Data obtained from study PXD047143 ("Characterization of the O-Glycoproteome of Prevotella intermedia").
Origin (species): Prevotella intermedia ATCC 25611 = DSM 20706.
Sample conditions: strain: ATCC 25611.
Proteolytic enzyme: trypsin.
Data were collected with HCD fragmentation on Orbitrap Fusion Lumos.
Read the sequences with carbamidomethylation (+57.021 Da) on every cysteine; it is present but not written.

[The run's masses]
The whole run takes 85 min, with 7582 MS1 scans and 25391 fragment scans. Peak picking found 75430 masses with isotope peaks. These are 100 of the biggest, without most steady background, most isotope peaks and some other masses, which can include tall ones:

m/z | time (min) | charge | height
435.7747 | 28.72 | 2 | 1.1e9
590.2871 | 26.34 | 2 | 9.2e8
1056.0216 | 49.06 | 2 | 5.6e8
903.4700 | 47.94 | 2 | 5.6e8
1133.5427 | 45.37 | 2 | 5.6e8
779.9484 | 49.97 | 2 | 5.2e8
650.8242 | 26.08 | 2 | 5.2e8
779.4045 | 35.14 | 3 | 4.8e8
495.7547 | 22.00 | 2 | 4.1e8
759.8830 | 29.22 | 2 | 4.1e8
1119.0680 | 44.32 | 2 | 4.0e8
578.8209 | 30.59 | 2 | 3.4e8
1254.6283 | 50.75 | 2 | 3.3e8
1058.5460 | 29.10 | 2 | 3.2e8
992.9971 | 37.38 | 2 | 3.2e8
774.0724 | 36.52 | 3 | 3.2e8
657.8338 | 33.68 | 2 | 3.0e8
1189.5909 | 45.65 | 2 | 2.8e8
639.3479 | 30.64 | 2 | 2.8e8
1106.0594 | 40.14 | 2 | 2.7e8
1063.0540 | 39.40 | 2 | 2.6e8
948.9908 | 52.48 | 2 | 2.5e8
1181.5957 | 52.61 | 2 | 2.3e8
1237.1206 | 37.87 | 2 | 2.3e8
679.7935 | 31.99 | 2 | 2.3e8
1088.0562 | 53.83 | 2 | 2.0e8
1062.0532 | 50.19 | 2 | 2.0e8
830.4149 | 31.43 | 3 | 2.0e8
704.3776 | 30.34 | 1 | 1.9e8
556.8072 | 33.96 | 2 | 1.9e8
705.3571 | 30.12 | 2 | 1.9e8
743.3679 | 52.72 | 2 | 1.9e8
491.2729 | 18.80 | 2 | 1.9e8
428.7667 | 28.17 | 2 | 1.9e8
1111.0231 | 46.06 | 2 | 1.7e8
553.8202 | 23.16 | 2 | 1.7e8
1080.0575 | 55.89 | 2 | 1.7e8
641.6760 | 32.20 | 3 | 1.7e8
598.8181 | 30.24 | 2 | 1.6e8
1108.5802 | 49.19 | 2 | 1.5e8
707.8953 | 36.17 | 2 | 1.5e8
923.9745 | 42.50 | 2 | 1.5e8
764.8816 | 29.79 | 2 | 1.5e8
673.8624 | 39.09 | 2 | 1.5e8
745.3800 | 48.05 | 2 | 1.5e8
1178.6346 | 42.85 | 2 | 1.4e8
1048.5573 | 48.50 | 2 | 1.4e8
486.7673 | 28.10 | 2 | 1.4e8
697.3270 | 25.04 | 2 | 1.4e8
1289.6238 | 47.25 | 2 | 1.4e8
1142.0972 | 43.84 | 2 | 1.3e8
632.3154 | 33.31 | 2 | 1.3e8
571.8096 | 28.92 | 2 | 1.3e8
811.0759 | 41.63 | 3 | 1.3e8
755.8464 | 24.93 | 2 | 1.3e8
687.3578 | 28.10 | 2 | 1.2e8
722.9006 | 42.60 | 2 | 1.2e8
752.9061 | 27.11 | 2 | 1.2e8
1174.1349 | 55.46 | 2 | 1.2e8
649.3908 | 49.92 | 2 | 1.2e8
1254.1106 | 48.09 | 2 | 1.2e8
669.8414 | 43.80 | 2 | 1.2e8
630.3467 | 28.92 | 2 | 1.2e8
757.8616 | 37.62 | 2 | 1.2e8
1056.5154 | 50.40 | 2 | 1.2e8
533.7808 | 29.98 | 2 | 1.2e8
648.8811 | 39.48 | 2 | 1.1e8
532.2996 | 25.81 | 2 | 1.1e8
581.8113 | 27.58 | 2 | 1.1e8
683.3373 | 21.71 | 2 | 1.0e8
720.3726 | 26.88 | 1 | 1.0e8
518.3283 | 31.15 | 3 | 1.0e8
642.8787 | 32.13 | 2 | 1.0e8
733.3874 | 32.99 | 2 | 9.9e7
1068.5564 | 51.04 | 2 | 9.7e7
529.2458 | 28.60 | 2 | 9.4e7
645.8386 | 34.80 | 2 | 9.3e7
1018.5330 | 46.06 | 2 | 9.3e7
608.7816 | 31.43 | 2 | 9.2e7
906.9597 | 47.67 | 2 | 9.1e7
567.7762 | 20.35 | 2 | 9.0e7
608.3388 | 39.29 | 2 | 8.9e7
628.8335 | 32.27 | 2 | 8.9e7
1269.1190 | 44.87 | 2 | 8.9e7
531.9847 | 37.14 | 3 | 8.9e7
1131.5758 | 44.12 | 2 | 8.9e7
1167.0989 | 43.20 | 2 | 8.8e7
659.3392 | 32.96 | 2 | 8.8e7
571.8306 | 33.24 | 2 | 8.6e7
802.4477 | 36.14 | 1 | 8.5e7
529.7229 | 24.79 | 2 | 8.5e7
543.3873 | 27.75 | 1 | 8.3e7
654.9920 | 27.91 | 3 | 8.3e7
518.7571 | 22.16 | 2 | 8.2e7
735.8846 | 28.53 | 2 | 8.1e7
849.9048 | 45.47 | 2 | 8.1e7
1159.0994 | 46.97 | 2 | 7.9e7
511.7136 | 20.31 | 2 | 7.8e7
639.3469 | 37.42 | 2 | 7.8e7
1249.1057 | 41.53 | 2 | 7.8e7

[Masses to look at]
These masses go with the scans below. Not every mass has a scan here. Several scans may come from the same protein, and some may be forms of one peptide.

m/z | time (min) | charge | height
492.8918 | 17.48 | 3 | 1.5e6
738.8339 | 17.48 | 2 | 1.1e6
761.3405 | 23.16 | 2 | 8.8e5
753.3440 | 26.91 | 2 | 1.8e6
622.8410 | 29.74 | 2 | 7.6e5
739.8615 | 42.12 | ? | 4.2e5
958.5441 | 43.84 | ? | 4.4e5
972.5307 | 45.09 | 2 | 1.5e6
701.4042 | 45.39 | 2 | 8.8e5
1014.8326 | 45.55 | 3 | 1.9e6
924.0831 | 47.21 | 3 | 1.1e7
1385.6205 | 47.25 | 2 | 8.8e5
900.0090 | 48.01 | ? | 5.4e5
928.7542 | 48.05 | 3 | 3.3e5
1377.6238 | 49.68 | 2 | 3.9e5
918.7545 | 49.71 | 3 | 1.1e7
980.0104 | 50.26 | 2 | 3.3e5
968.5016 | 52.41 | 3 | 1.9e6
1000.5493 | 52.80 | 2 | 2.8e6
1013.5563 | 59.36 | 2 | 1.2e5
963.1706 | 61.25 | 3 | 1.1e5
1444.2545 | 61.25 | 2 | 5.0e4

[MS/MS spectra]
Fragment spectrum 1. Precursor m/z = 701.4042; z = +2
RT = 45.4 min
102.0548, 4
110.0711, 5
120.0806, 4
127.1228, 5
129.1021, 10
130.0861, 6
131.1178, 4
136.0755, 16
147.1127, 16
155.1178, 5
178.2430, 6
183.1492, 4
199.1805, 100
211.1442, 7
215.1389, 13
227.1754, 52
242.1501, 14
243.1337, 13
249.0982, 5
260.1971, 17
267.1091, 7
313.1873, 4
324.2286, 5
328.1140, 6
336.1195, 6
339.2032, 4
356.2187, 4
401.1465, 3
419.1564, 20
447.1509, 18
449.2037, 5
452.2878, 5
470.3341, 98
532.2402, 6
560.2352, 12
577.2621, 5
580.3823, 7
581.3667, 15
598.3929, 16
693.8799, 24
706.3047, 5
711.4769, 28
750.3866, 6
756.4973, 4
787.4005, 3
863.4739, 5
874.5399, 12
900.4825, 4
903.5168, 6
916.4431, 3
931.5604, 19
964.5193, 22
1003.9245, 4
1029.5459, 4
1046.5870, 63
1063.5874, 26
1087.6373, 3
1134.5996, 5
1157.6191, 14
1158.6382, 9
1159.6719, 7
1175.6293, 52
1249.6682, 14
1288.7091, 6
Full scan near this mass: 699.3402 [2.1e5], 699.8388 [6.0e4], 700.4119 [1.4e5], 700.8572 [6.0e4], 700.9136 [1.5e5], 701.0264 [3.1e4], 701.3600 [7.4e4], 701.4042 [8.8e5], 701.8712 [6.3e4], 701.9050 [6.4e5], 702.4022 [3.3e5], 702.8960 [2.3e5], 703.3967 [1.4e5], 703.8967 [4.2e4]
Peptide call: LLEN[Deamidated]GYLQPIIK 0.99
Protein: Fido domain-containing protein (PI172_2150, A0AAD1BKD7)
Interpreted peaks: 199.1805 a2, 470.3341 y4, 1046.5870 y9, 227.1754 b2, 1175.6293 y10, 711.4769 y6, 931.5604 y8, 260.1971 y2, 598.3929 y5, 147.1127 y1, 136.0755 Y immonium, 581.3667 y5-NH3, 242.1501 int LQ, 1157.6191 y10-H2O, 243.1337 int LE, 215.1389 int LE-CO, 874.5399 y7, 129.1021 y1-H2O, 211.1442 int PI, 336.1195 int N[Deamidated]GY, 130.0861 y1-NH3, 1288.7091 y11, 324.2286 int PII, 449.2037 int N[Deamidated]GYL, 452.2878 int LQPI, 183.1492 int PI-CO, 339.2032 int LQP, 102.0548 E immonium, 356.2187 b3

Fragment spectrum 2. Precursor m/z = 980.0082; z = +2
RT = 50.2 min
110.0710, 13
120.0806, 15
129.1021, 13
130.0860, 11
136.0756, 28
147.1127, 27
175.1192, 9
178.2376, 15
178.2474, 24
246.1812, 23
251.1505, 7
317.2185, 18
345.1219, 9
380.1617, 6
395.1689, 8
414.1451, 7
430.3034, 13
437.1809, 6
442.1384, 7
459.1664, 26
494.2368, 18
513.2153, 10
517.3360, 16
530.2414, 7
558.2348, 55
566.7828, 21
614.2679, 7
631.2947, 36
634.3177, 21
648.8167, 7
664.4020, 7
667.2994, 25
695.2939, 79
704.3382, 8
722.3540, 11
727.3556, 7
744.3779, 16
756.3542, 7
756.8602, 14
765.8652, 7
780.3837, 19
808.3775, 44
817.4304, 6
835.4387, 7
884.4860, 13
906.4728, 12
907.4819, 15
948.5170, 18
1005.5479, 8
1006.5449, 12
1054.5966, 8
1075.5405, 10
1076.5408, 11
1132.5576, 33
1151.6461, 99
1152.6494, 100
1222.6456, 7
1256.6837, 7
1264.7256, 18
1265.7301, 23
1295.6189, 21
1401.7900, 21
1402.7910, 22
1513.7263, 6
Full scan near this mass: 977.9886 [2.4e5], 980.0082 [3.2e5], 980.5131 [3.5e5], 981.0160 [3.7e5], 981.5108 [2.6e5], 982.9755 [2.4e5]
Peptide call: [Delta:H(2)C(2)]-M[Oxidation]GNNVHLPGLGYFSLAVK 0.80; or something unlisted 0.20
Protein: Viral histone-like protein (CTI16_06690, A0A1P8JJX2), if the peptide is right
Interpreted peaks: 1152.6494 y11 iso1, 1151.6461 y11, 695.2939 b6, 558.2348 b5, 808.3775 b7, 631.2947 b6-CH4SO, 1132.5576 b11, 136.0756 Y immonium, 147.1127 y1, 459.1664 b4, 667.2994 a6, 246.1812 y2, 1265.7301 y12 iso1, 1402.7910 y13 iso1, 1401.7900 y13, 566.7828 b11++, 1295.6189 b12, 780.3837 a7, 317.2185 y3, 1264.7256 y12, 494.2368 b5-CH4SO, 517.3360 y5, 744.3779 b7-CH4SO, 120.0806 F immonium, 884.4860 y8, 110.0710 H immonium, 129.1021 y1-H2O, 430.3034 y4, 1076.5408 b10 iso1, 130.0860 y1-NH3, 1075.5405 b10, 345.1219 b3, 395.1689 b4-CH4SO, 1054.5966 y10, 664.4020 y6, 442.1384 b4-NH3, 756.3542 b14-H2O++, 530.2414 a5, 251.1505 int HL

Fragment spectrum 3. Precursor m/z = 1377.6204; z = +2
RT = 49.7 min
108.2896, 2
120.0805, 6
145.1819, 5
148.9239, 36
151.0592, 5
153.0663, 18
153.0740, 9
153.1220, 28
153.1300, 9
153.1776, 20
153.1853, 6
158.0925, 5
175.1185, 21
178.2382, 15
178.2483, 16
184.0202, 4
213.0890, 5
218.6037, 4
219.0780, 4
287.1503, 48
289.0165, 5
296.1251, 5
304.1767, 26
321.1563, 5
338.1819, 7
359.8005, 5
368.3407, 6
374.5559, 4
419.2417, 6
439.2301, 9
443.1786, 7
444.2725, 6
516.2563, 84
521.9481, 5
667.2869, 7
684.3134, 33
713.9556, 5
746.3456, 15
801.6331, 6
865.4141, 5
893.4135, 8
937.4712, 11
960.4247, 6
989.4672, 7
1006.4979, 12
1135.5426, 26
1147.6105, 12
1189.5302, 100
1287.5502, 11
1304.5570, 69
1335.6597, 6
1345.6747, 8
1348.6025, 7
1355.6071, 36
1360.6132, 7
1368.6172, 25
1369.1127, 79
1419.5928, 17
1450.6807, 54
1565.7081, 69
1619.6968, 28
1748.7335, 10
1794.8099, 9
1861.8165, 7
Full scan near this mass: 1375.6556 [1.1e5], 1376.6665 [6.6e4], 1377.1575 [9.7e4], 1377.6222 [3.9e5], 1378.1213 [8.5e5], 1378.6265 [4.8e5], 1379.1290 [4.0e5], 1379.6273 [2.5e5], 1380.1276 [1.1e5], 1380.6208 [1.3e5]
Peptide call: FRPDTEFLESLDDTQFENMTYR 0.99
Protein: Viral histone-like protein (CTI16_06690, A0A1P8JJX2)
Interpreted peaks: 1189.5302 y9, 516.2563 b4, 1369.1127 precursor-NH3++, 1304.5570 y10, 1565.7081 b13, 1450.6807 b12, 287.1503 b2-NH3, 684.3134 y5, 1619.6968 y13, 304.1767 b2, 1135.5426 b9, 1368.6172 precursor-H2O++, 175.1185 y1, 1419.5928 y11, 746.3456 b6, 1006.4979 b8, 1748.7335 y14, 1794.8099 b15, 439.2301 y3, 893.4135 b7, 338.1819 y2, 1861.8165 y15, 667.2869 y5-NH3, 443.1786 int PDTE, 989.4672 b8-NH3, 960.4247 y7, 1335.6597 b11, 120.0805 F immonium, 321.1563 y2-NH3, 865.4141 a7, 158.0925 y1-NH3, 213.0890 int PD

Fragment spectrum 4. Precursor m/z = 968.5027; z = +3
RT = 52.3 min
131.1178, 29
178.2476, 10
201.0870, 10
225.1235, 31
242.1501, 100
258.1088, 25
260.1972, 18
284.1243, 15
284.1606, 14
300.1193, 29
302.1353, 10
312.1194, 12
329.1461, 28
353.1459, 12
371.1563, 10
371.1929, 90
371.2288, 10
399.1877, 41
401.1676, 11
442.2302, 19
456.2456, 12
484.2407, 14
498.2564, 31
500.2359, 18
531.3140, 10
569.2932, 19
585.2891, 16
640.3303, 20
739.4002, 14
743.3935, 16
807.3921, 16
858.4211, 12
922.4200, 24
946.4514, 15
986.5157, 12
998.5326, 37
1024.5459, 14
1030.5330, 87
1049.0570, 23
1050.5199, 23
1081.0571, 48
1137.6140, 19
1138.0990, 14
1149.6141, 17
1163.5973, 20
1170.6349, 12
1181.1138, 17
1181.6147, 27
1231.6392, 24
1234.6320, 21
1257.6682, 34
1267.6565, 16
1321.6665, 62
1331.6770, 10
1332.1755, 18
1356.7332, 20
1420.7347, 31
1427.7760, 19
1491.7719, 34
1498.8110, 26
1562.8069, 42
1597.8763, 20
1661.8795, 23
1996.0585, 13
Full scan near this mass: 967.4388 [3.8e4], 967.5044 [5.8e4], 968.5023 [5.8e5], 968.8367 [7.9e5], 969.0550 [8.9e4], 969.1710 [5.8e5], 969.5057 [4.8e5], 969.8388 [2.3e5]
Peptide call: IQEATSLTPSDVVAAVSALKDEM[Oxidation]AAELK 0.99
Protein: Viral histone-like protein (CTI16_06690, A0A1P8JJX2)
Interpreted peaks: 242.1501 b2, 371.1929 b3, 1030.5330 y20++, 1321.6665 y12, 1081.0571 y21++, 1562.8069 y15, 399.1877 int PSDV, 998.5326 y20-CH4SO++, 1491.7719 y14, 1257.6682 y12-CH4SO, 1420.7347 y13, 498.2564 int PSDVV, 225.1235 b2-NH3, 300.1193 int PSD, 329.1461 int QEA, 1181.6147 y23++ iso1, 1498.8110 y15-CH4SO, 258.1088 int QE, 922.4200 y8, 1231.6392 y24++, 1661.8795 y16, 1049.0570 b21++, 1050.5199 y9, 1234.6320 y11, 1163.5973 y10, 1356.7332 y13-CH4SO, 1597.8763 y16-CH4SO, 569.2932 int PSDVVA, 442.2302 b4, 1427.7760 y14-CH4SO, 260.1972 y2, 1332.1755 y26++ iso1, 1181.1138 y23++, 807.3921 y7, 743.3935 b7, 284.1243 int EAT-H2O, 1996.0585 y20-CH4SO, 858.4211 y8-CH4SO, 986.5157 y9-CH4SO, 1170.6349 y11-CH4SO, 401.1676 int TPSD, 302.1353 int EAT, 371.2288 y3-H2O, 531.3140 y5, 1331.6770 y26++, 201.0870 int EA

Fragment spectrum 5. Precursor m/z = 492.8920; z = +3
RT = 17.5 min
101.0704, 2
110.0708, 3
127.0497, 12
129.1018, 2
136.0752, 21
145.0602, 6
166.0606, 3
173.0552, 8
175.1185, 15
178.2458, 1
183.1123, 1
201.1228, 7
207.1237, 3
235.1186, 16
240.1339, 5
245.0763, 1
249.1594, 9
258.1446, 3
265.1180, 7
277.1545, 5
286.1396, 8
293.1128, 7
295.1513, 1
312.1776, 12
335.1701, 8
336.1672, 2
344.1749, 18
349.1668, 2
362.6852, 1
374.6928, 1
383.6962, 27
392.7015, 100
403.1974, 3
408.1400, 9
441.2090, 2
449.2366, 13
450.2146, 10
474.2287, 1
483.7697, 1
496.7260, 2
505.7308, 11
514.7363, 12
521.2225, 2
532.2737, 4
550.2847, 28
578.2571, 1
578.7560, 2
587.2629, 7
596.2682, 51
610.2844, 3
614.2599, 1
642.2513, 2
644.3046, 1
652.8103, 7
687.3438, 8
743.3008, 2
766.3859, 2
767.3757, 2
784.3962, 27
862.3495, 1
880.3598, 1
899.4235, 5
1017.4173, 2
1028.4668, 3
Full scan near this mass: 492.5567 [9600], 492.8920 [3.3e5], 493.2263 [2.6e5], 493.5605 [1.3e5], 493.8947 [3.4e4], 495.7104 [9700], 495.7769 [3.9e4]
Peptide call: GDIYEDPHTHHR 0.99
Protein: Viral histone-like protein (CTI16_06690, A0A1P8JJX2)
Interpreted peaks: 392.7015 y6++, 596.2682 y9++, 550.2847 y4, 784.3962 y6, 383.6962 y6-H2O++, 136.0752 Y immonium, 344.1749 y5++, 235.1186 int PH, 175.1185 y1, 449.2366 y3, 514.7363 y8++, 312.1776 y2, 505.7308 y8-H2O++, 450.2146 y7++, 249.1594 int IY-CO, 408.1400 int YED, 687.3438 y5, 173.0552 b2, 335.1701 y5-H2O++, 286.1396 b3, 652.8103 y10++, 587.2629 y9-H2O++, 293.1128 int YE, 265.1180 int YE-CO, 145.0602 a2, 899.4235 y7, 277.1545 int IY, 532.2737 y4-H2O, 207.1237 int PH-CO, 258.1446 a3, 110.0708 H immonium, 610.2844 int PHTHH, 1028.4668 y8, 441.2090 y7-H2O++, 336.1672 int PHT, 766.3859 y6-H2O, 767.3757 y6-NH3, 521.2225 int DIYE, 295.1513 y2-NH3, 245.0763 int ED

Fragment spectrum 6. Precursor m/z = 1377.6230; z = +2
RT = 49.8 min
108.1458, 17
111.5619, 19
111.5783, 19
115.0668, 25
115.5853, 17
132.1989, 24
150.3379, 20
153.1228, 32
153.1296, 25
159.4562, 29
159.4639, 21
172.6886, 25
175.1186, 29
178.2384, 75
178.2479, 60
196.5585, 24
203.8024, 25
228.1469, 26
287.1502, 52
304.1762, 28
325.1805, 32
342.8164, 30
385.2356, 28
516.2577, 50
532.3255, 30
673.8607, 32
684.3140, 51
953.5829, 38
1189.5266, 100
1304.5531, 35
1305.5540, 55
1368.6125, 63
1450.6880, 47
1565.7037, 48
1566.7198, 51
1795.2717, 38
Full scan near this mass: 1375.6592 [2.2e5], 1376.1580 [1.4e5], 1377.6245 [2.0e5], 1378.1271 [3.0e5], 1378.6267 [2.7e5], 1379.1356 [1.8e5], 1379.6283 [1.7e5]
Same precursor as scan 3 and at about the same time. Shared peaks include that scan's b2, b4, b12, b13, y1, y5, y9 and y10.
Peptide call: FRPDTEFLESLDDTQFENMTYR 0.90
Protein: Viral histone-like protein (CTI16_06690, A0A1P8JJX2)
Interpreted peaks: 1189.5266 y9, 1368.6125 precursor-H2O++, 1305.5540 y10 iso1, 287.1502 b2-NH3, 1566.7198 b13 iso1, 684.3140 y5, 516.2577 b4, 1565.7037 b13, 1450.6880 b12, 1304.5531 y10, 175.1186 y1, 304.1762 b2

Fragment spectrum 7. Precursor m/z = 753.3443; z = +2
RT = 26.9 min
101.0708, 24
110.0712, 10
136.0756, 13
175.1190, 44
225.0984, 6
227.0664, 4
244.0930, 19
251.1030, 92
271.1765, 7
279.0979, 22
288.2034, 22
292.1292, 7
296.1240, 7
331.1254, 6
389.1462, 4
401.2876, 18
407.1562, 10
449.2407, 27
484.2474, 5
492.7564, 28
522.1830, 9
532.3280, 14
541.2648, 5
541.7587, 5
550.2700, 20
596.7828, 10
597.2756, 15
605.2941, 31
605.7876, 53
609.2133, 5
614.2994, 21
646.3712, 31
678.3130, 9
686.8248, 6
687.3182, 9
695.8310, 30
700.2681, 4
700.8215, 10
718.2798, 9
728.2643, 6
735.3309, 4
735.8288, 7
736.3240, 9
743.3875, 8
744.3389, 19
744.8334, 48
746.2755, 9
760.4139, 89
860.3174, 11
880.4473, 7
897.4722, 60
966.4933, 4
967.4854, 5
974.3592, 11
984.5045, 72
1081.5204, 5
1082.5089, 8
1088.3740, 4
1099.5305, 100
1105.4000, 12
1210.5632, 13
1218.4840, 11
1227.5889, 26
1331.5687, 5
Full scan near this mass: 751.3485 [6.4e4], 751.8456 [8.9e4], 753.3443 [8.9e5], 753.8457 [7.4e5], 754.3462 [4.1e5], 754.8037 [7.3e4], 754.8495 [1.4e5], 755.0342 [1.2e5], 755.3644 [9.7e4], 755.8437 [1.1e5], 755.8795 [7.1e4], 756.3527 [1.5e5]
Peptide call: DYQDSHNNMIIR 0.99
Protein: Fido domain-containing protein (PI172_2150, A0AAD1BKD7)
Interpreted peaks: 1099.5305 y9, 251.1030 a2, 760.4139 y6, 984.5045 y8, 897.4722 y7, 605.7876 y10-NH3++, 744.8334 precursor-NH3++, 175.1190 y1, 646.3712 y5, 605.2941 y10-H2O++, 695.8310 y11++, 492.7564 y8++, 449.2407 y7++, 1227.5889 y10, 101.0708 Q immonium, 288.2034 y2, 279.0979 b2, 614.2994 y10++, 550.2700 y9++, 744.3389 precursor-H2O++, 244.0930 int QD, 401.2876 y3, 532.3280 y4, 136.0756 Y immonium, 1210.5632 y10-NH3, 1105.4000 b9, 1218.4840 b10, 860.3174 b7, 974.3592 b8, 110.0712 H immonium, 407.1562 b3, 522.1830 b4, 687.3182 y11-NH3++, 718.2798 a6, 746.2755 b6, 1082.5089 y9-NH3, 743.3875 y6-NH3, 880.4473 y7-NH3, 271.1765 y2-NH3, 292.1292 int YQ, 331.1254 int QDS, 686.8248 y11-H2O++, 225.0984 int SH, 728.2643 b6-H2O, 1331.5687 b11, 1081.5204 y9-H2O, 484.2474 y8-NH3++, 967.4854 y8-NH3, 541.7587 y9-NH3++, 609.2133 b5, 541.2648 y9-H2O++, 389.1462 b3-H2O, 1088.3740 b9-NH3, 966.4933 y8-H2O

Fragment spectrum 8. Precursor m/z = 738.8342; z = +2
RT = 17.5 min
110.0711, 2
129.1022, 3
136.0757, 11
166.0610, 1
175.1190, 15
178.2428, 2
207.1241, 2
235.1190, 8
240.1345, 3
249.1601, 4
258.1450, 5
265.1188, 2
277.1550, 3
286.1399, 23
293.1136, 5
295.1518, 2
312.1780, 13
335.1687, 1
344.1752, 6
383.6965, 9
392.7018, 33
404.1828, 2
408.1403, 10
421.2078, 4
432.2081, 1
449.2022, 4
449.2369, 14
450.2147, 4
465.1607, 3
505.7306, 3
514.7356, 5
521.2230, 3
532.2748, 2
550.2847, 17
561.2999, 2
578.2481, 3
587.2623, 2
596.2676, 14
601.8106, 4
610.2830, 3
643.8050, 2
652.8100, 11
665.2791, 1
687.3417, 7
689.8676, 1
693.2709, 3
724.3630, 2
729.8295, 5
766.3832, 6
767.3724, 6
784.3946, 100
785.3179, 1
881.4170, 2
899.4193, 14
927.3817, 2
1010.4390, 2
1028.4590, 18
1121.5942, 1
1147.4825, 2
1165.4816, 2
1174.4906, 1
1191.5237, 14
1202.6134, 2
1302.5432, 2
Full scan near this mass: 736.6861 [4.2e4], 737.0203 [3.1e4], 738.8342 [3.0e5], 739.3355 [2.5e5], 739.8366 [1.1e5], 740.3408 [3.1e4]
The same neutral mass as scan 5, at another charge and at about the same time. The peaks in common include that scan's y6, y6++, y7, y7++, y8, y8++, y9++ and y10++.
Peptide call: GDIYEDPHTHHR 0.99
Protein: Viral histone-like protein (CTI16_06690, A0A1P8JJX2)
Interpreted peaks: 784.3946 y6, 392.7018 y6++, 286.1399 b3, 1028.4590 y8, 550.2847 y4, 175.1190 y1, 596.2676 y9++, 1191.5237 y9, 449.2369 y3, 899.4193 y7, 312.1780 y2, 652.8100 y10++, 136.0757 Y immonium, 408.1403 int YED, 383.6965 y6-H2O++, 235.1190 int PH, 687.3417 y5, 767.3724 y6-NH3, 766.3832 y6-H2O, 258.1450 a3, 293.1136 int YE, 514.7356 y8++, 729.8295 precursor-H2O++, 249.1601 int IY-CO, 449.2022 b4, 421.2078 a4, 450.2147 y7++, 610.2830 int PHTHH, 521.2230 int DIYE, 277.1550 int IY, 693.2709 b6, 505.7306 y8-H2O++, 578.2481 b5, 265.1188 int YE-CO, 927.3817 b8, 587.2623 y9-H2O++, 532.2748 y4-H2O, 1165.4816 b10, 643.8050 y10-H2O++, 881.4170 y7-H2O, 207.1241 int PH-CO, 1302.5432 b11, 295.1518 y2-NH3, 110.0711 H immonium, 1147.4825 b10-H2O, 432.2081 y3-NH3, 1174.4906 y9-NH3, 665.2791 a6

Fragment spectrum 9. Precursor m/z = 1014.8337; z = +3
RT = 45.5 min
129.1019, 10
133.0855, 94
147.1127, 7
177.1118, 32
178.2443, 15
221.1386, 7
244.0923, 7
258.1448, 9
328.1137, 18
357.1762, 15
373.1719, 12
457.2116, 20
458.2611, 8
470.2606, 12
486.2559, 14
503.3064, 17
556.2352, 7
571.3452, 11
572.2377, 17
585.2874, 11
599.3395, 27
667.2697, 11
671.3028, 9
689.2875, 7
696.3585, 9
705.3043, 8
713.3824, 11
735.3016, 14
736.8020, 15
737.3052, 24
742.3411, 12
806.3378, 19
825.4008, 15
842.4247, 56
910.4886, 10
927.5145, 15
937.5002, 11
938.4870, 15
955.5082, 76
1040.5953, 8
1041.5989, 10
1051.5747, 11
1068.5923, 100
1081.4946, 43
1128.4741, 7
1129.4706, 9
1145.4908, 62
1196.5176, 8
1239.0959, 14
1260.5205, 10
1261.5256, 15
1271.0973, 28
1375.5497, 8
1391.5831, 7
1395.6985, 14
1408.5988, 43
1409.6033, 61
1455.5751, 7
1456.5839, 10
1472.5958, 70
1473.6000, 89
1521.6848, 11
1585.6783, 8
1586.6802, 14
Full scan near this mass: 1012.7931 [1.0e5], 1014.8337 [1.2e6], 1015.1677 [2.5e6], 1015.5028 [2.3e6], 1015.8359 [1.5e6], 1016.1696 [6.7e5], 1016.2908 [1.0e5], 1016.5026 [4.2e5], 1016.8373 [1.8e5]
Peptide call: unassigned

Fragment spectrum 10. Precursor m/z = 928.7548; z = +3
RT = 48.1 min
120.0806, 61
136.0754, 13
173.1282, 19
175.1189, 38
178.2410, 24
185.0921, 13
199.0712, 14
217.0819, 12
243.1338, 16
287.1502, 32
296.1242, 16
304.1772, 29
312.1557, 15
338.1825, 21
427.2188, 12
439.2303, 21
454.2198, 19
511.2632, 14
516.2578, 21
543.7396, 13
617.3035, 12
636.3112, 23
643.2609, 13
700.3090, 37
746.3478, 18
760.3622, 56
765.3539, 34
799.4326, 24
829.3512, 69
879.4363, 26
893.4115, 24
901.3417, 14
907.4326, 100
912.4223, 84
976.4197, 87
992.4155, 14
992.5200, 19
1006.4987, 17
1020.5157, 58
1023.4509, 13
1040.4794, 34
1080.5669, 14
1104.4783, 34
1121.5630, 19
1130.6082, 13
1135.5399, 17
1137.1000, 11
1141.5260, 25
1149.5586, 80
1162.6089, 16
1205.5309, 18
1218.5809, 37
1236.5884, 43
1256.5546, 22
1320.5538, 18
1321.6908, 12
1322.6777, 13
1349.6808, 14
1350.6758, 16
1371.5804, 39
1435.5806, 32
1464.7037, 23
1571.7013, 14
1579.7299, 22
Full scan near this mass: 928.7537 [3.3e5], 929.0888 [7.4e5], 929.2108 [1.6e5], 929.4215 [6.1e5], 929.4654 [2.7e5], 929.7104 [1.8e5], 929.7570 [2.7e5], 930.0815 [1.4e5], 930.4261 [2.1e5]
Compared with scan 6, the neutral mass is about 30.01 Da heavier. Shared peaks include scan 6's b2, b4 and y1.
Peptide call: FRPDTE[Methyl]FLESLDDTQFENM[Oxidation]TYR 0.90
Protein: Viral histone-like protein (CTI16_06690, A0A1P8JJX2)
Interpreted peaks: 907.4326 b7, 976.4197 y7, 912.4223 y7-CH4SO, 1149.5586 b9, 829.3512 y6, 120.0806 F immonium, 1020.5157 b8, 760.3622 b6, 1236.5884 b10, 1371.5804 y11-CH4SO, 175.1189 y1, 1218.5809 b10-H2O, 700.3090 y5, 1104.4783 y8, 1040.4794 y8-CH4SO, 765.3539 y6-CH4SO, 287.1502 b2-NH3, 1435.5806 y11, 304.1772 b2, 879.4363 a7, 1141.5260 y9-CH4SO, 636.3112 y5-CH4SO, 1464.7037 b12, 1256.5546 y10-CH4SO, 1579.7299 b13, 516.2578 b4, 439.2303 y3, 338.1825 y2, 454.2198 b7++, 992.5200 a8, 1121.5630 a9, 1320.5538 y10, 1205.5309 y9, 243.1338 int LE, 1350.6758 b11 iso1, 199.0712 int DT-H2O, 1571.7013 y13-CH4SO, 1349.6808 b11, 543.7396 y8-H2O++, 136.0754 Y immonium, 217.0819 int DT, 617.3035 b5

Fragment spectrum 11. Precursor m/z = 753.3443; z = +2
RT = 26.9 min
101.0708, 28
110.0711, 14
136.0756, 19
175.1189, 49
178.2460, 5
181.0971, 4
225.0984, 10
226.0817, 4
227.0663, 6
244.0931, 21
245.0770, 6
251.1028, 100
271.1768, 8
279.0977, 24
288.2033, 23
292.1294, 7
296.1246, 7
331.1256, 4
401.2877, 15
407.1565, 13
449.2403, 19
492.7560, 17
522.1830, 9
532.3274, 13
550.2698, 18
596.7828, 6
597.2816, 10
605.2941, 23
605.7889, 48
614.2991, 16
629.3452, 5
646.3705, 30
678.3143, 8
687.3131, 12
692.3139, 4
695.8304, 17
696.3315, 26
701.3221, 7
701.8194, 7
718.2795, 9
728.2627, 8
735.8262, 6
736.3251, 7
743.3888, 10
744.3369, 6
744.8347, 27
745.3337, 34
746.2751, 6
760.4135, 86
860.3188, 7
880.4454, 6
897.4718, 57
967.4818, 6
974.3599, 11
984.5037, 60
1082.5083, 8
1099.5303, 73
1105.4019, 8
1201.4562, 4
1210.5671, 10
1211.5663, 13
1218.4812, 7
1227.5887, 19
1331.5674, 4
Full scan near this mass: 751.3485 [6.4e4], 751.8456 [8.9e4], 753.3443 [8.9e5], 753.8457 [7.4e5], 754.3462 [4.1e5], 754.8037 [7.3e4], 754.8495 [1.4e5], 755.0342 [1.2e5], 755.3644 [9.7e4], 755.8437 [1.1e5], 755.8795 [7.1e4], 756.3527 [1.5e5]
Same precursor as scan 7 and at about the same time. Recurring here: scan 7's y7++, y8, y8++, y9, y9++, y10, y10++ and y11++.
Peptide call: DYQDSHNNMIIR 0.99
Protein: Fido domain-containing protein (PI172_2150, A0AAD1BKD7)
Interpreted peaks: 251.1028 a2, 760.4135 y6, 1099.5303 y9, 984.5037 y8, 897.4718 y7, 175.1189 y1, 605.7889 y10-NH3++, 745.3337 precursor-NH3++ iso1, 646.3705 y5, 101.0708 Q immonium, 744.8347 precursor-NH3++, 696.3315 y11++ iso1, 279.0977 b2, 605.2941 y10-H2O++, 288.2033 y2, 244.0931 int QD, 1227.5887 y10, 449.2403 y7++, 136.0756 Y immonium, 550.2698 y9++, 695.8304 y11++, 492.7560 y8++, 614.2991 y10++, 401.2877 y3, 110.0711 H immonium, 407.1565 b3, 532.3274 y4, 1211.5663 y10-NH3 iso1, 687.3131 y11-NH3++, 974.3599 b8, 1210.5671 y10-NH3, 743.3888 y6-NH3, 225.0984 int SH, 718.2795 a6, 522.1830 b4, 728.2627 b6-H2O, 1105.4019 b9, 271.1768 y2-NH3, 1082.5083 y9-NH3, 1218.4812 b10, 292.1294 int YQ, 860.3188 b7, 746.2751 b6, 744.3369 precursor-H2O++, 967.4818 y8-NH3, 880.4454 y7-NH3, 629.3452 y5-NH3, 1331.5674 b11, 331.1256 int QDS, 1201.4562 b10-NH3

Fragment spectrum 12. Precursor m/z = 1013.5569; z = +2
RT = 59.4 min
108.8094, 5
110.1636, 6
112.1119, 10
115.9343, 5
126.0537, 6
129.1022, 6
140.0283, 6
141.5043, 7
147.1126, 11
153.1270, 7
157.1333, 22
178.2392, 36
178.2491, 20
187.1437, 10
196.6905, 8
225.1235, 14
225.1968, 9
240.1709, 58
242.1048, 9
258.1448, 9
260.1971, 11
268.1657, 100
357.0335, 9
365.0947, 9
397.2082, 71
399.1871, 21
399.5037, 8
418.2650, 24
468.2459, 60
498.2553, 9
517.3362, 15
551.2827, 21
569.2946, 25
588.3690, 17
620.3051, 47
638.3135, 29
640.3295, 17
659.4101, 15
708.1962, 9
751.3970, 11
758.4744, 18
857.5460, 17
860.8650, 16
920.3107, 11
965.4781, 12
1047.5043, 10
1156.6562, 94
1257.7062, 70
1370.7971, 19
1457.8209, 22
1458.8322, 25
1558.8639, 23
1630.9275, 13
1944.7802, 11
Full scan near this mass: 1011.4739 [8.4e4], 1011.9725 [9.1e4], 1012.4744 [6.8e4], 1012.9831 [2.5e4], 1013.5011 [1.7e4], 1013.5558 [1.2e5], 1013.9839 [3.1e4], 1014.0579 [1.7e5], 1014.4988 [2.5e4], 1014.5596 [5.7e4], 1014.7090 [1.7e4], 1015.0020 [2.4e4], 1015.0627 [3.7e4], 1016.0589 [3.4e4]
Peptide call: [Delta:H(2)C(2)]-IQEATSLTPSDVVAAVSALK 0.85; or something unlisted 0.15
Protein: Viral histone-like protein (CTI16_06690, A0A1P8JJX2)
Interpreted peaks: 268.1657 b2, 1156.6562 y12, 397.2082 b3, 1257.7062 y13, 468.2459 b4, 240.1709 a2, 638.3135 b6-H2O, 569.2946 b5, 1458.8322 y15 iso1, 418.2650 y4, 1558.8639 y16, 1457.8209 y15, 399.1871 int PSDV, 551.2827 b5-H2O, 1370.7971 y14, 758.4744 y8, 857.5460 y9, 588.3690 y6, 659.4101 y7, 517.3362 y5, 751.3970 b7-H2O, 147.1126 y1, 260.1971 y2, 112.1119 a1, 498.2553 int PSDVV, 258.1448 int AVS, 129.1022 y1-H2O

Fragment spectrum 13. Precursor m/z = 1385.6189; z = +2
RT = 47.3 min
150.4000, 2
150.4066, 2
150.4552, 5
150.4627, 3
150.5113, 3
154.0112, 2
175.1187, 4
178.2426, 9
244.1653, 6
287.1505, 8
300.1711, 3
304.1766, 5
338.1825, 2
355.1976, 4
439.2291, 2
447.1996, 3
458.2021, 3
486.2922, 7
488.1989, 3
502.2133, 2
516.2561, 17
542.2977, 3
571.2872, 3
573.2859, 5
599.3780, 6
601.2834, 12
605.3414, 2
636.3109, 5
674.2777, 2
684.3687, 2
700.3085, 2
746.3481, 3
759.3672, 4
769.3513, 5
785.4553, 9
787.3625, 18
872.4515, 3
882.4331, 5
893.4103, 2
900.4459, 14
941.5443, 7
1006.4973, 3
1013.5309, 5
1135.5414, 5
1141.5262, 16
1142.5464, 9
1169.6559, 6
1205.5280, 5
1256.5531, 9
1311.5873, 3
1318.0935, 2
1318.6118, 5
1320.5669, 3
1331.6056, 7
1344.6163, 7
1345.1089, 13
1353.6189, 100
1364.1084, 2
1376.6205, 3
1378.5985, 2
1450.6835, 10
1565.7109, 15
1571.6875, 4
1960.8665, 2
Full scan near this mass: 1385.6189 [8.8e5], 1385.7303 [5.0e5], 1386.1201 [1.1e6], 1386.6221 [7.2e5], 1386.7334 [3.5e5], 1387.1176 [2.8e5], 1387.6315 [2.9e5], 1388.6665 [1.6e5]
Against scan 10, the neutral mass is about 14.02 Da lighter. The peaks in common include that scan's b2, b4, y1, y2, y3, y5 and y9. Shifted by that mass: that scan's b6 to 746.3481, b7 to 893.4103, b8 to 1006.4973, b9 to 1135.5414, b12 to 1450.6835.
Peptide call: FRPDTEFLESLDDTQFENM[Oxidation]TYR 0.99
Protein: Viral histone-like protein (CTI16_06690, A0A1P8JJX2)
Interpreted peaks: 1353.6189 precursor-CH4SO++, 516.2561 b4, 1141.5262 y9-CH4SO, 1565.7109 b13, 1450.6835 b12, 1256.5531 y10-CH4SO, 287.1505 b2-NH3, 1135.5414 b9, 636.3109 y5-CH4SO, 1205.5280 y9, 304.1766 b2, 1571.6875 y13-CH4SO, 175.1187 y1, 1376.6205 precursor-H2O++, 746.3481 b6, 1006.4973 b8, 338.1825 y2, 700.3085 y5, 439.2291 y3, 893.4103 b7

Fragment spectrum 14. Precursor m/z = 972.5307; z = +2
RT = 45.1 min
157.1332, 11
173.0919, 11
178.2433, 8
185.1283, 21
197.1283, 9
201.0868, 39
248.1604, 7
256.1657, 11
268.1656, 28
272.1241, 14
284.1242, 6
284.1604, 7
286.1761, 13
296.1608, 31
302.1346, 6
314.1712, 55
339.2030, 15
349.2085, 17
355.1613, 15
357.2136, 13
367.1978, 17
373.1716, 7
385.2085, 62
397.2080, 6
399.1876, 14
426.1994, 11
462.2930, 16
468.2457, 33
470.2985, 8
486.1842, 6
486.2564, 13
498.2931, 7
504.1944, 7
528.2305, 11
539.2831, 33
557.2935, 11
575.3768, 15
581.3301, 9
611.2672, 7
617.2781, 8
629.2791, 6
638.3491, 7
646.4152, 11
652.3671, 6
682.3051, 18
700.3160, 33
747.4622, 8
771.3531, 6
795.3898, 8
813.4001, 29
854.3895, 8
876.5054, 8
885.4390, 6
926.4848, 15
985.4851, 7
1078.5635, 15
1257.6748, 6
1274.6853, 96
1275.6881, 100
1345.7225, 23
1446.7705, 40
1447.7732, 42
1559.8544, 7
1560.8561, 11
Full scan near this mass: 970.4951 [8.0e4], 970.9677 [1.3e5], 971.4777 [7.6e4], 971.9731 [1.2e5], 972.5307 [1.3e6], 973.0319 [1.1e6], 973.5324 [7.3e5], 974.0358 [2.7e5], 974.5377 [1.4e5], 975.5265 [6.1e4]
Peptide call: EAIAITAPVSDETAIITTK 0.99
Protein: Peptidyl-prolyl cis-trans isomerase (CTM59_06540, A0A2M8TP52)
Interpreted peaks: 1275.6881 y12 iso1, 1274.6853 y12, 385.2085 b4, 314.1712 b3, 1447.7732 y14 iso1, 1446.7705 y14, 201.0868 b2, 296.1608 b3-H2O, 268.1656 int APV, 1345.7225 y13, 185.1283 int AI, 367.1978 b4-H2O, 349.2085 y3, 462.2930 y4, 1078.5635 y10, 575.3768 y5, 399.1876 int PVSD, 357.2136 a4, 286.1761 a3, 256.1657 int AIA, 646.4152 y6, 528.2305 int PVSDE, 157.1332 int AI-CO, 173.0919 a2, 1560.8561 y15 iso1, 197.1283 int PV, 581.3301 b6-H2O, 470.2985 a5, 747.4622 y7, 876.5054 y8, 284.1604 int PVS, 1559.8544 y15, 248.1604 y2, 498.2931 b5, 302.1346 int VSD, 652.3671 b7-H2O, 629.2791 int PVSDET, 284.1242 int VSD-H2O

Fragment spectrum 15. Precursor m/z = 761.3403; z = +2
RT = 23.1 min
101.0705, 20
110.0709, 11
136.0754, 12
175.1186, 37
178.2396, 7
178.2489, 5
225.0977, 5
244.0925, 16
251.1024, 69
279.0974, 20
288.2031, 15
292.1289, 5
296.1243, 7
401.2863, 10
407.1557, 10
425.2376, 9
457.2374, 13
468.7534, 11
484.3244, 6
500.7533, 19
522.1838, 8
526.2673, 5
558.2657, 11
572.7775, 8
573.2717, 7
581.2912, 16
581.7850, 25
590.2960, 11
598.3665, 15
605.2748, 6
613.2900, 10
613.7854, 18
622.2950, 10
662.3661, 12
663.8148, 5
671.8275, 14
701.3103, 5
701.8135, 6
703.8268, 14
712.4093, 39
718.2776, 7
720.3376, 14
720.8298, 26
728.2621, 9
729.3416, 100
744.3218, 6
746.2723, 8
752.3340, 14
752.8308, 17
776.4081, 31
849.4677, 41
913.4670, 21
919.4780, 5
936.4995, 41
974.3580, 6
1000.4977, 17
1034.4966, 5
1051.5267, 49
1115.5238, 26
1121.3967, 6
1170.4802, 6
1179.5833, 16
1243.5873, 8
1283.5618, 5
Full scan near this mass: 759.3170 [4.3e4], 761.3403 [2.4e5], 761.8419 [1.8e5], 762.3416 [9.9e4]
Against scan 7, this peptide measures about 15.99 Da heavier. Shared peaks include that scan's b2, b3, b4, b6, b8, y1, y2 and y3. Moved by the same mass, divided by the ion's charge: that scan's b9 to 1121.3967, y5 to 662.3661, y6 to 776.4081, y7 to 913.4670, y7++ to 457.2374.
Peptide call: DYQDSHNNM[Oxidation]IIR 0.99
Protein: Fido domain-containing protein (PI172_2150, A0AAD1BKD7)
Interpreted peaks: 729.3416 precursor-CH4SO++, 251.1024 a2, 1051.5267 y9-CH4SO, 849.4677 y7-CH4SO, 936.4995 y8-CH4SO, 712.4093 y6-CH4SO, 175.1186 y1, 776.4081 y6, 1115.5238 y9, 913.4670 y7, 101.0705 Q immonium, 279.0974 b2, 500.7533 y8++, 613.7854 y10-NH3++, 752.8308 precursor-NH3++, 1000.4977 y8, 244.0925 int QD, 1179.5833 y10-CH4SO, 288.2031 y2, 598.3665 y5-CH4SO, 703.8268 y11++, 671.8275 y11-CH4SO++, 752.3340 precursor-H2O++, 457.2374 y7++, 662.3661 y5, 136.0754 Y immonium, 590.2960 y10-CH4SO++, 558.2657 y9++, 468.7534 y8-CH4SO++, 110.0709 H immonium, 622.2950 y10++, 613.2900 y10-H2O++, 401.2863 y3, 407.1557 b3, 425.2376 y7-CH4SO++, 728.2621 b6-H2O, 522.1838 b4, 746.2723 b6, 1243.5873 y10, 718.2776 a6, 974.3580 b8, 1121.3967 b9, 1170.4802 b10-CH4SO, 484.3244 y4-CH4SO, 526.2673 y9-CH4SO++, 292.1289 int YQ, 1283.5618 b11-CH4SO, 225.0977 int SH

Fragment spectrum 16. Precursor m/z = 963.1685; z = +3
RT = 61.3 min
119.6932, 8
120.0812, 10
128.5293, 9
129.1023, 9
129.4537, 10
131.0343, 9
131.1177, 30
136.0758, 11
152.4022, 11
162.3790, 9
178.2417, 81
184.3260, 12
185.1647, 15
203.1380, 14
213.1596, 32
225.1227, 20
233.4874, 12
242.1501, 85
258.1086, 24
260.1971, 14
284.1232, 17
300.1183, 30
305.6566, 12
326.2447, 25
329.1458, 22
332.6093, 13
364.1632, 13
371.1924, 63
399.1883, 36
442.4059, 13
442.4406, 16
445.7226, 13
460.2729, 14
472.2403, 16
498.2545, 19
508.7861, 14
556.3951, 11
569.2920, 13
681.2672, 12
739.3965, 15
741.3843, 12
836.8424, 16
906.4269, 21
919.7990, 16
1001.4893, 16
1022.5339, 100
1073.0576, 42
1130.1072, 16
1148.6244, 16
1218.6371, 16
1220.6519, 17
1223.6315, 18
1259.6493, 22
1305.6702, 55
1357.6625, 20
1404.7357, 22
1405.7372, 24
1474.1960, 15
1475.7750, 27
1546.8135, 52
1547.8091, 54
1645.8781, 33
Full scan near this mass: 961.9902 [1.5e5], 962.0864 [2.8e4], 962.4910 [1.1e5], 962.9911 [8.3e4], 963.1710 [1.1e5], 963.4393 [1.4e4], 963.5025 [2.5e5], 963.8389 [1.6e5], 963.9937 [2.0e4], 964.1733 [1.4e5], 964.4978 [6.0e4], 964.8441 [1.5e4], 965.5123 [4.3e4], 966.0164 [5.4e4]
Relative to scan 4, this peptide measures about 16.00 Da lighter. Recurring here: that scan's b2, b3 and y2. Shifted by that mass: scan 4's y8 to 906.4269, y11 to 1218.6371, y12 to 1305.6702, y13 to 1404.7357, y14 to 1475.7750.
Peptide call: IQEATSLTPSDVVAAVSALKDEMAAELK 0.99
Protein: Viral histone-like protein (CTI16_06690, A0A1P8JJX2)
Interpreted peaks: 1022.5339 y20++, 242.1501 b2, 371.1924 b3, 1305.6702 y12, 1547.8091 y15 iso1, 1546.8135 y15, 1073.0576 y21++, 399.1883 int PSDV, 1645.8781 y16, 300.1183 int PSD, 1475.7750 y14, 258.1086 int QE, 1405.7372 y13 iso1, 1404.7357 y13, 329.1458 int QEA, 906.4269 y8, 225.1227 b2-NH3, 498.2545 int PSDVV, 1223.6315 y24++, 1218.6371 y11, 460.2729 y4, 260.1971 y2, 569.2920 int PSDVVA, 129.1023 y1-H2O

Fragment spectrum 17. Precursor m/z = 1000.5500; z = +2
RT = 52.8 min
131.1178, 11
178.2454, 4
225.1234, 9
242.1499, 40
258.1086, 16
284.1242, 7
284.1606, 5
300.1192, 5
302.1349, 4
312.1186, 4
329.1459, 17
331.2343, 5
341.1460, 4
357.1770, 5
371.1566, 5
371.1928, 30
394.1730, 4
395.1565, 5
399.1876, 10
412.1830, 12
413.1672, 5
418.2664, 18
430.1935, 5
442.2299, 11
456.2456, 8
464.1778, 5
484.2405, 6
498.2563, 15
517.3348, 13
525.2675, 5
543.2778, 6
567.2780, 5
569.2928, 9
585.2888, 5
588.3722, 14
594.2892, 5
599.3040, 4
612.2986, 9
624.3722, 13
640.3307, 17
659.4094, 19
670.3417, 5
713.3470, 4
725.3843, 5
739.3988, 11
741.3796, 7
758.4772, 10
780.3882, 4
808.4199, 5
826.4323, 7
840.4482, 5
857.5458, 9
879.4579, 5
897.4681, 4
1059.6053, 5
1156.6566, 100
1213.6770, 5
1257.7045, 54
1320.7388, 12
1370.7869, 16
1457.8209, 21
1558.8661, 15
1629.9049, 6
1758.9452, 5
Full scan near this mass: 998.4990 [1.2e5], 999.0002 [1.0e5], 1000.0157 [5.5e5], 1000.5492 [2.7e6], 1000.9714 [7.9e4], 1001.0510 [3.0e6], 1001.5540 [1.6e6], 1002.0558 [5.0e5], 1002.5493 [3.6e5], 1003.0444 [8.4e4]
Relative to scan 12, this peptide measures about 26.01 Da lighter. The peaks in common include that scan's y7, y8, y9, y12, y13, y14, y15 and y16. Shifted by that mass: scan 12's b2 to 242.1499, b3 to 371.1928, b4 to 442.2299, b5 to 543.2778.
Peptide call: IQEATSLTPSDVVAAVSALK 0.99
Protein: Viral histone-like protein (CTI16_06690, A0A1P8JJX2)
Interpreted peaks: 1156.6566 y12, 1257.7045 y13, 242.1499 b2, 371.1928 b3, 1457.8209 y15, 659.4094 y7, 418.2664 y4, 329.1459 int QEA, 258.1086 int QE, 1370.7869 y14, 1558.8661 y16, 498.2563 int PSDVV, 588.3722 y6, 517.3348 y5, 442.2299 b4, 758.4772 y8, 399.1876 int PSDV, 857.5458 y9, 612.2986 b6-H2O, 225.1234 b2-NH3, 569.2928 int PSDVVA, 826.4323 b8-H2O, 284.1242 int EAT-H2O, 1629.9049 y17, 543.2778 b5, 1758.9452 y18, 331.2343 y3, 725.3843 b7-H2O, 525.2675 b5-H2O, 430.1935 int QEAT, 1059.6053 y11, 300.1192 int PSD, 302.1349 int EAT

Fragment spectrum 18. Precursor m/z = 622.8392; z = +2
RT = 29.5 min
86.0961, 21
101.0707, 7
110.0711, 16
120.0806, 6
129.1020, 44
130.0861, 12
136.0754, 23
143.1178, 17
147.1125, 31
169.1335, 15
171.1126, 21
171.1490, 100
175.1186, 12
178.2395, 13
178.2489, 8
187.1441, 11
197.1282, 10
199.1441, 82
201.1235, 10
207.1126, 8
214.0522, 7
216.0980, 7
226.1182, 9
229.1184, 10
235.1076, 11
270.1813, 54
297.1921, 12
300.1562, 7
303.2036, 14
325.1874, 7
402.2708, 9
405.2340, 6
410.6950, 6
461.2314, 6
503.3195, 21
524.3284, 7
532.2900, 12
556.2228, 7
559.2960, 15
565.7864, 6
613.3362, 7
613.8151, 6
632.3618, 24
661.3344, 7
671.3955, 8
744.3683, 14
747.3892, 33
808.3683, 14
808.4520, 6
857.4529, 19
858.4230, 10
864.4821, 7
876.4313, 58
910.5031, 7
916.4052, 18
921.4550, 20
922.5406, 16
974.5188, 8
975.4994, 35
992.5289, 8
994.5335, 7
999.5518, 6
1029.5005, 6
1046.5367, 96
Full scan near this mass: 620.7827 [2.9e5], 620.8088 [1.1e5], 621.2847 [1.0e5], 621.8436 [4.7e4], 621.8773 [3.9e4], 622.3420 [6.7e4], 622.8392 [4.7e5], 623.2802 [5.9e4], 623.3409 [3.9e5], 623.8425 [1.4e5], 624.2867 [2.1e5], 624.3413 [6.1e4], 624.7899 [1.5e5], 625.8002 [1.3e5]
Peptide call: VVAVEN[Deamidated]ETVGVK 0.99
Protein: Viral histone-like protein (CTI16_06690, A0A1P8JJX2)
Interpreted peaks: 171.1490 a2, 1046.5367 y10, 199.1441 b2, 876.4313 y8, 270.1813 b3, 129.1020 y1-H2O, 975.4994 y9, 747.3892 y7, 147.1125 y1, 632.3618 y6, 503.3195 y5, 171.1126 int VA, 143.1178 int VA-CO, 303.2036 y3, 130.0861 y1-NH3, 201.1235 int TV, 229.1184 int VE, 858.4230 y8-H2O, 402.2708 y4, 300.1562 int AVE, 1029.5005 y10-NH3

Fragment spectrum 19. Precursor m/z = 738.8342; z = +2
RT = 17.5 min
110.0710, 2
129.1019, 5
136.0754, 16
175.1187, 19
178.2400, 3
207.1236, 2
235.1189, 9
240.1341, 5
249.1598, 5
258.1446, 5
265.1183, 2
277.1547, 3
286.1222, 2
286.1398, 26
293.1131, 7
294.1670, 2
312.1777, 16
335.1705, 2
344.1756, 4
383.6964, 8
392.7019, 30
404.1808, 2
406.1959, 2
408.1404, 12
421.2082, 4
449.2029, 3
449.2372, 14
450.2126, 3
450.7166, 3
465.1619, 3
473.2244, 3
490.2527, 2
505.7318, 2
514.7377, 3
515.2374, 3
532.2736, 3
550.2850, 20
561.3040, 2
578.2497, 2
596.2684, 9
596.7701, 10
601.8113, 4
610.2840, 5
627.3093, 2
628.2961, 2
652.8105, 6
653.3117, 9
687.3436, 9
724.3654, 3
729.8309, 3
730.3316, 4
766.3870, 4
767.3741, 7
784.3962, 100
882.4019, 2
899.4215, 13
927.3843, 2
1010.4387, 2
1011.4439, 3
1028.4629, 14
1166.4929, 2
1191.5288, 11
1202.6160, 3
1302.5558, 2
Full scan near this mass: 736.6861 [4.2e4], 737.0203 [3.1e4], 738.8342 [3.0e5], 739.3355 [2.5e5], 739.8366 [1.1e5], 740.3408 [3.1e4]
Same precursor as scan 8 and at about the same time. Recurring here: that scan's y6++, y7, y7++, y8, y8++, y9, y9++ and y10++.
Peptide call: GDIYEDPHTHHR 0.99
Protein: Viral histone-like protein (CTI16_06690, A0A1P8JJX2)
Interpreted peaks: 784.3962 y6, 392.7019 y6++, 286.1398 b3, 550.2850 y4, 175.1187 y1, 312.1777 y2, 136.0754 Y immonium, 1028.4629 y8, 449.2372 y3, 899.4215 y7, 408.1404 int YED, 1191.5288 y9, 596.7701 y9++ iso1, 687.3436 y5, 653.3117 y10++ iso1, 235.1189 int PH, 596.2684 y9++, 383.6964 y6-H2O++, 767.3741 y6-NH3, 293.1131 int YE, 652.8105 y10++, 610.2840 int PHTHH, 249.1598 int IY-CO, 258.1446 a3, 766.3870 y6-H2O, 421.2082 a4, 730.3316 precursor-H2O++ iso1, 449.2029 b4, 277.1547 int IY, 515.2374 y8++ iso1, 729.8309 precursor-H2O++, 532.2736 y4-H2O, 473.2244 int PHTH, 450.7166 y7++ iso1, 450.2126 y7++, 1011.4439 y8-NH3, 514.7377 y8++, 505.7318 y8-H2O++, 207.1236 int PH-CO, 110.0710 H immonium, 578.2497 b5, 927.3843 b8, 265.1183 int YE-CO, 882.4019 y7-NH3, 294.1670 y2-H2O, 406.1959 int IYE, 1302.5558 b11

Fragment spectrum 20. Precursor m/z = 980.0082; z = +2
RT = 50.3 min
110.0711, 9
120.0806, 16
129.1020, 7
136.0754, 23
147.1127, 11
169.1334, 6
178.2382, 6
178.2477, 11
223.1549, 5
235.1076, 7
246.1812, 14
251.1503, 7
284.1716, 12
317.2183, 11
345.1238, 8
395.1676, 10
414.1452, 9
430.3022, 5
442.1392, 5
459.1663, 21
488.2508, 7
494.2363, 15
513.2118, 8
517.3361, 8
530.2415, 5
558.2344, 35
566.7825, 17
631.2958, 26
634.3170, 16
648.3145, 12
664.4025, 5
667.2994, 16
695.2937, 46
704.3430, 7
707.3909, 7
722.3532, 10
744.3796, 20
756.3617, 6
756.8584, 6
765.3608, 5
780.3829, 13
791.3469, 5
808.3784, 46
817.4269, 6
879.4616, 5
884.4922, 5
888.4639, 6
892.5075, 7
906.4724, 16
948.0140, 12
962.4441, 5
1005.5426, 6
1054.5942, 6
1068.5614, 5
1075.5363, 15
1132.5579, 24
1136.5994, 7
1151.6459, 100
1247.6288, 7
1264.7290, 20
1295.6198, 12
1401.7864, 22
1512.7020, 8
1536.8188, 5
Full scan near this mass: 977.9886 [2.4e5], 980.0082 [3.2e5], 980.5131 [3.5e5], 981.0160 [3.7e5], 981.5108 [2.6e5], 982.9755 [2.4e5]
Peptide call: [Delta:H(2)C(2)]-M[Oxidation]GNNVHLPGLGYFSLAVK 0.75; or something unlisted 0.25
Protein: Viral histone-like protein (CTI16_06690, A0A1P8JJX2), if the peptide is right
Interpreted peaks: 1151.6459 y11, 695.2937 b6, 808.3784 b7, 558.2344 b5, 631.2958 b6-CH4SO, 1132.5579 b11, 136.0754 Y immonium, 1401.7864 y13, 459.1663 b4, 1264.7290 y12, 744.3796 b7-CH4SO, 566.7825 b11++, 667.2994 a6, 120.0806 F immonium, 1075.5363 b10, 494.2363 b5-CH4SO, 246.1812 y2, 780.3829 a7, 948.0140 precursor-CH4SO++, 1295.6198 b12, 648.3145 b12++, 317.2183 y3, 147.1127 y1, 395.1676 b4-CH4SO, 110.0711 H immonium, 345.1238 b3, 517.3361 y5, 1512.7020 b14-NH3, 488.2508 int PGLGY, 251.1503 int HL, 235.1076 int FS, 129.1020 y1-H2O, 756.8584 b14-NH3++, 1054.5942 y10, 756.3617 b14-H2O++, 884.4922 y8, 1068.5614 b11-CH4SO, 430.3022 y4, 442.1392 b4-NH3, 664.4025 y6, 765.3608 b14++, 962.4441 b9, 223.1549 int HL-CO, 530.2415 a5, 791.3469 b7-NH3

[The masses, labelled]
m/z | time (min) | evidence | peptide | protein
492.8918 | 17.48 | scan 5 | GDIYEDPHTHHR | Viral histone-like protein (A0A1P8JJX2)
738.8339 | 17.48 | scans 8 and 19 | GDIYEDPHTHHR | Viral histone-like protein (A0A1P8JJX2)
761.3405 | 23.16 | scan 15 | DYQDSHNNM[Oxidation]IIR | Fido domain-containing protein (A0AAD1BKD7)
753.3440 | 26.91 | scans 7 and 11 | DYQDSHNNMIIR | Fido domain-containing protein (A0AAD1BKD7)
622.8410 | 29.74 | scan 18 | VVAVEN[Deamidated]ETVGVK | Viral histone-like protein (A0A1P8JJX2)
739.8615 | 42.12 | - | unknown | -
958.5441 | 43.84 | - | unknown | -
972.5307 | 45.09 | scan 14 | EAIAITAPVSDETAIITTK | Peptidyl-prolyl cis-trans isomerase (A0A2M8TP52)
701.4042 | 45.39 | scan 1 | LLEN[Deamidated]GYLQPIIK | Fido domain-containing protein (A0AAD1BKD7)
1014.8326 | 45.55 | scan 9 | unknown | -
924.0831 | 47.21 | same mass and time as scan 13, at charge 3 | FRPDTEFLESLDDTQFENM[Oxidation]TYR | Viral histone-like protein (A0A1P8JJX2)
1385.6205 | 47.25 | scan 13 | FRPDTEFLESLDDTQFENM[Oxidation]TYR | Viral histone-like protein (A0A1P8JJX2)
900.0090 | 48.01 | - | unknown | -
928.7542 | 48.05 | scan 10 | FRPDTE[Methyl]FLESLDDTQFENM[Oxidation]TYR | Viral histone-like protein (A0A1P8JJX2)
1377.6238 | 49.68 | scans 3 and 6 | FRPDTEFLESLDDTQFENMTYR | Viral histone-like protein (A0A1P8JJX2)
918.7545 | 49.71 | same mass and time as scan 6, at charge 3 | FRPDTEFLESLDDTQFENMTYR | Viral histone-like protein (A0A1P8JJX2)
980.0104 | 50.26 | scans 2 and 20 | [Delta:H(2)C(2)]-M[Oxidation]GNNVHLPGLGYFSLAVK (uncertain) | Viral histone-like protein (A0A1P8JJX2), if the peptide is right
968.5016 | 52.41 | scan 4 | IQEATSLTPSDVVAAVSALKDEM[Oxidation]AAELK | Viral histone-like protein (A0A1P8JJX2)
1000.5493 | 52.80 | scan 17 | IQEATSLTPSDVVAAVSALK | Viral histone-like protein (A0A1P8JJX2)
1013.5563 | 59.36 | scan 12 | [Delta:H(2)C(2)]-IQEATSLTPSDVVAAVSALK | Viral histone-like protein (A0A1P8JJX2)
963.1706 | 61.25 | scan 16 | IQEATSLTPSDVVAAVSALKDEMAAELK | Viral histone-like protein (A0A1P8JJX2)
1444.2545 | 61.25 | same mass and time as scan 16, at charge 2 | IQEATSLTPSDVVAAVSALKDEMAAELK | Viral histone-like protein (A0A1P8JJX2)

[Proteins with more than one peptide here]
- Scans 1, 7, 11 and 15: 2 peptides of Fido domain-containing protein (PI172_2150, A0AAD1BKD7). These scans cover residues 17-28 and 41-52 of its 509 residues.
- Scans 3, 4, 5, 6, 8, 10, 12, 13, 16, 17, 18 and 19: 5 peptides of Viral histone-like protein (CTI16_06690, A0A1P8JJX2). These scans cover residues 22-33, 39-66, 85-96 and 108-129 of its 200 residues. Scans 2 and 20 may belong here too.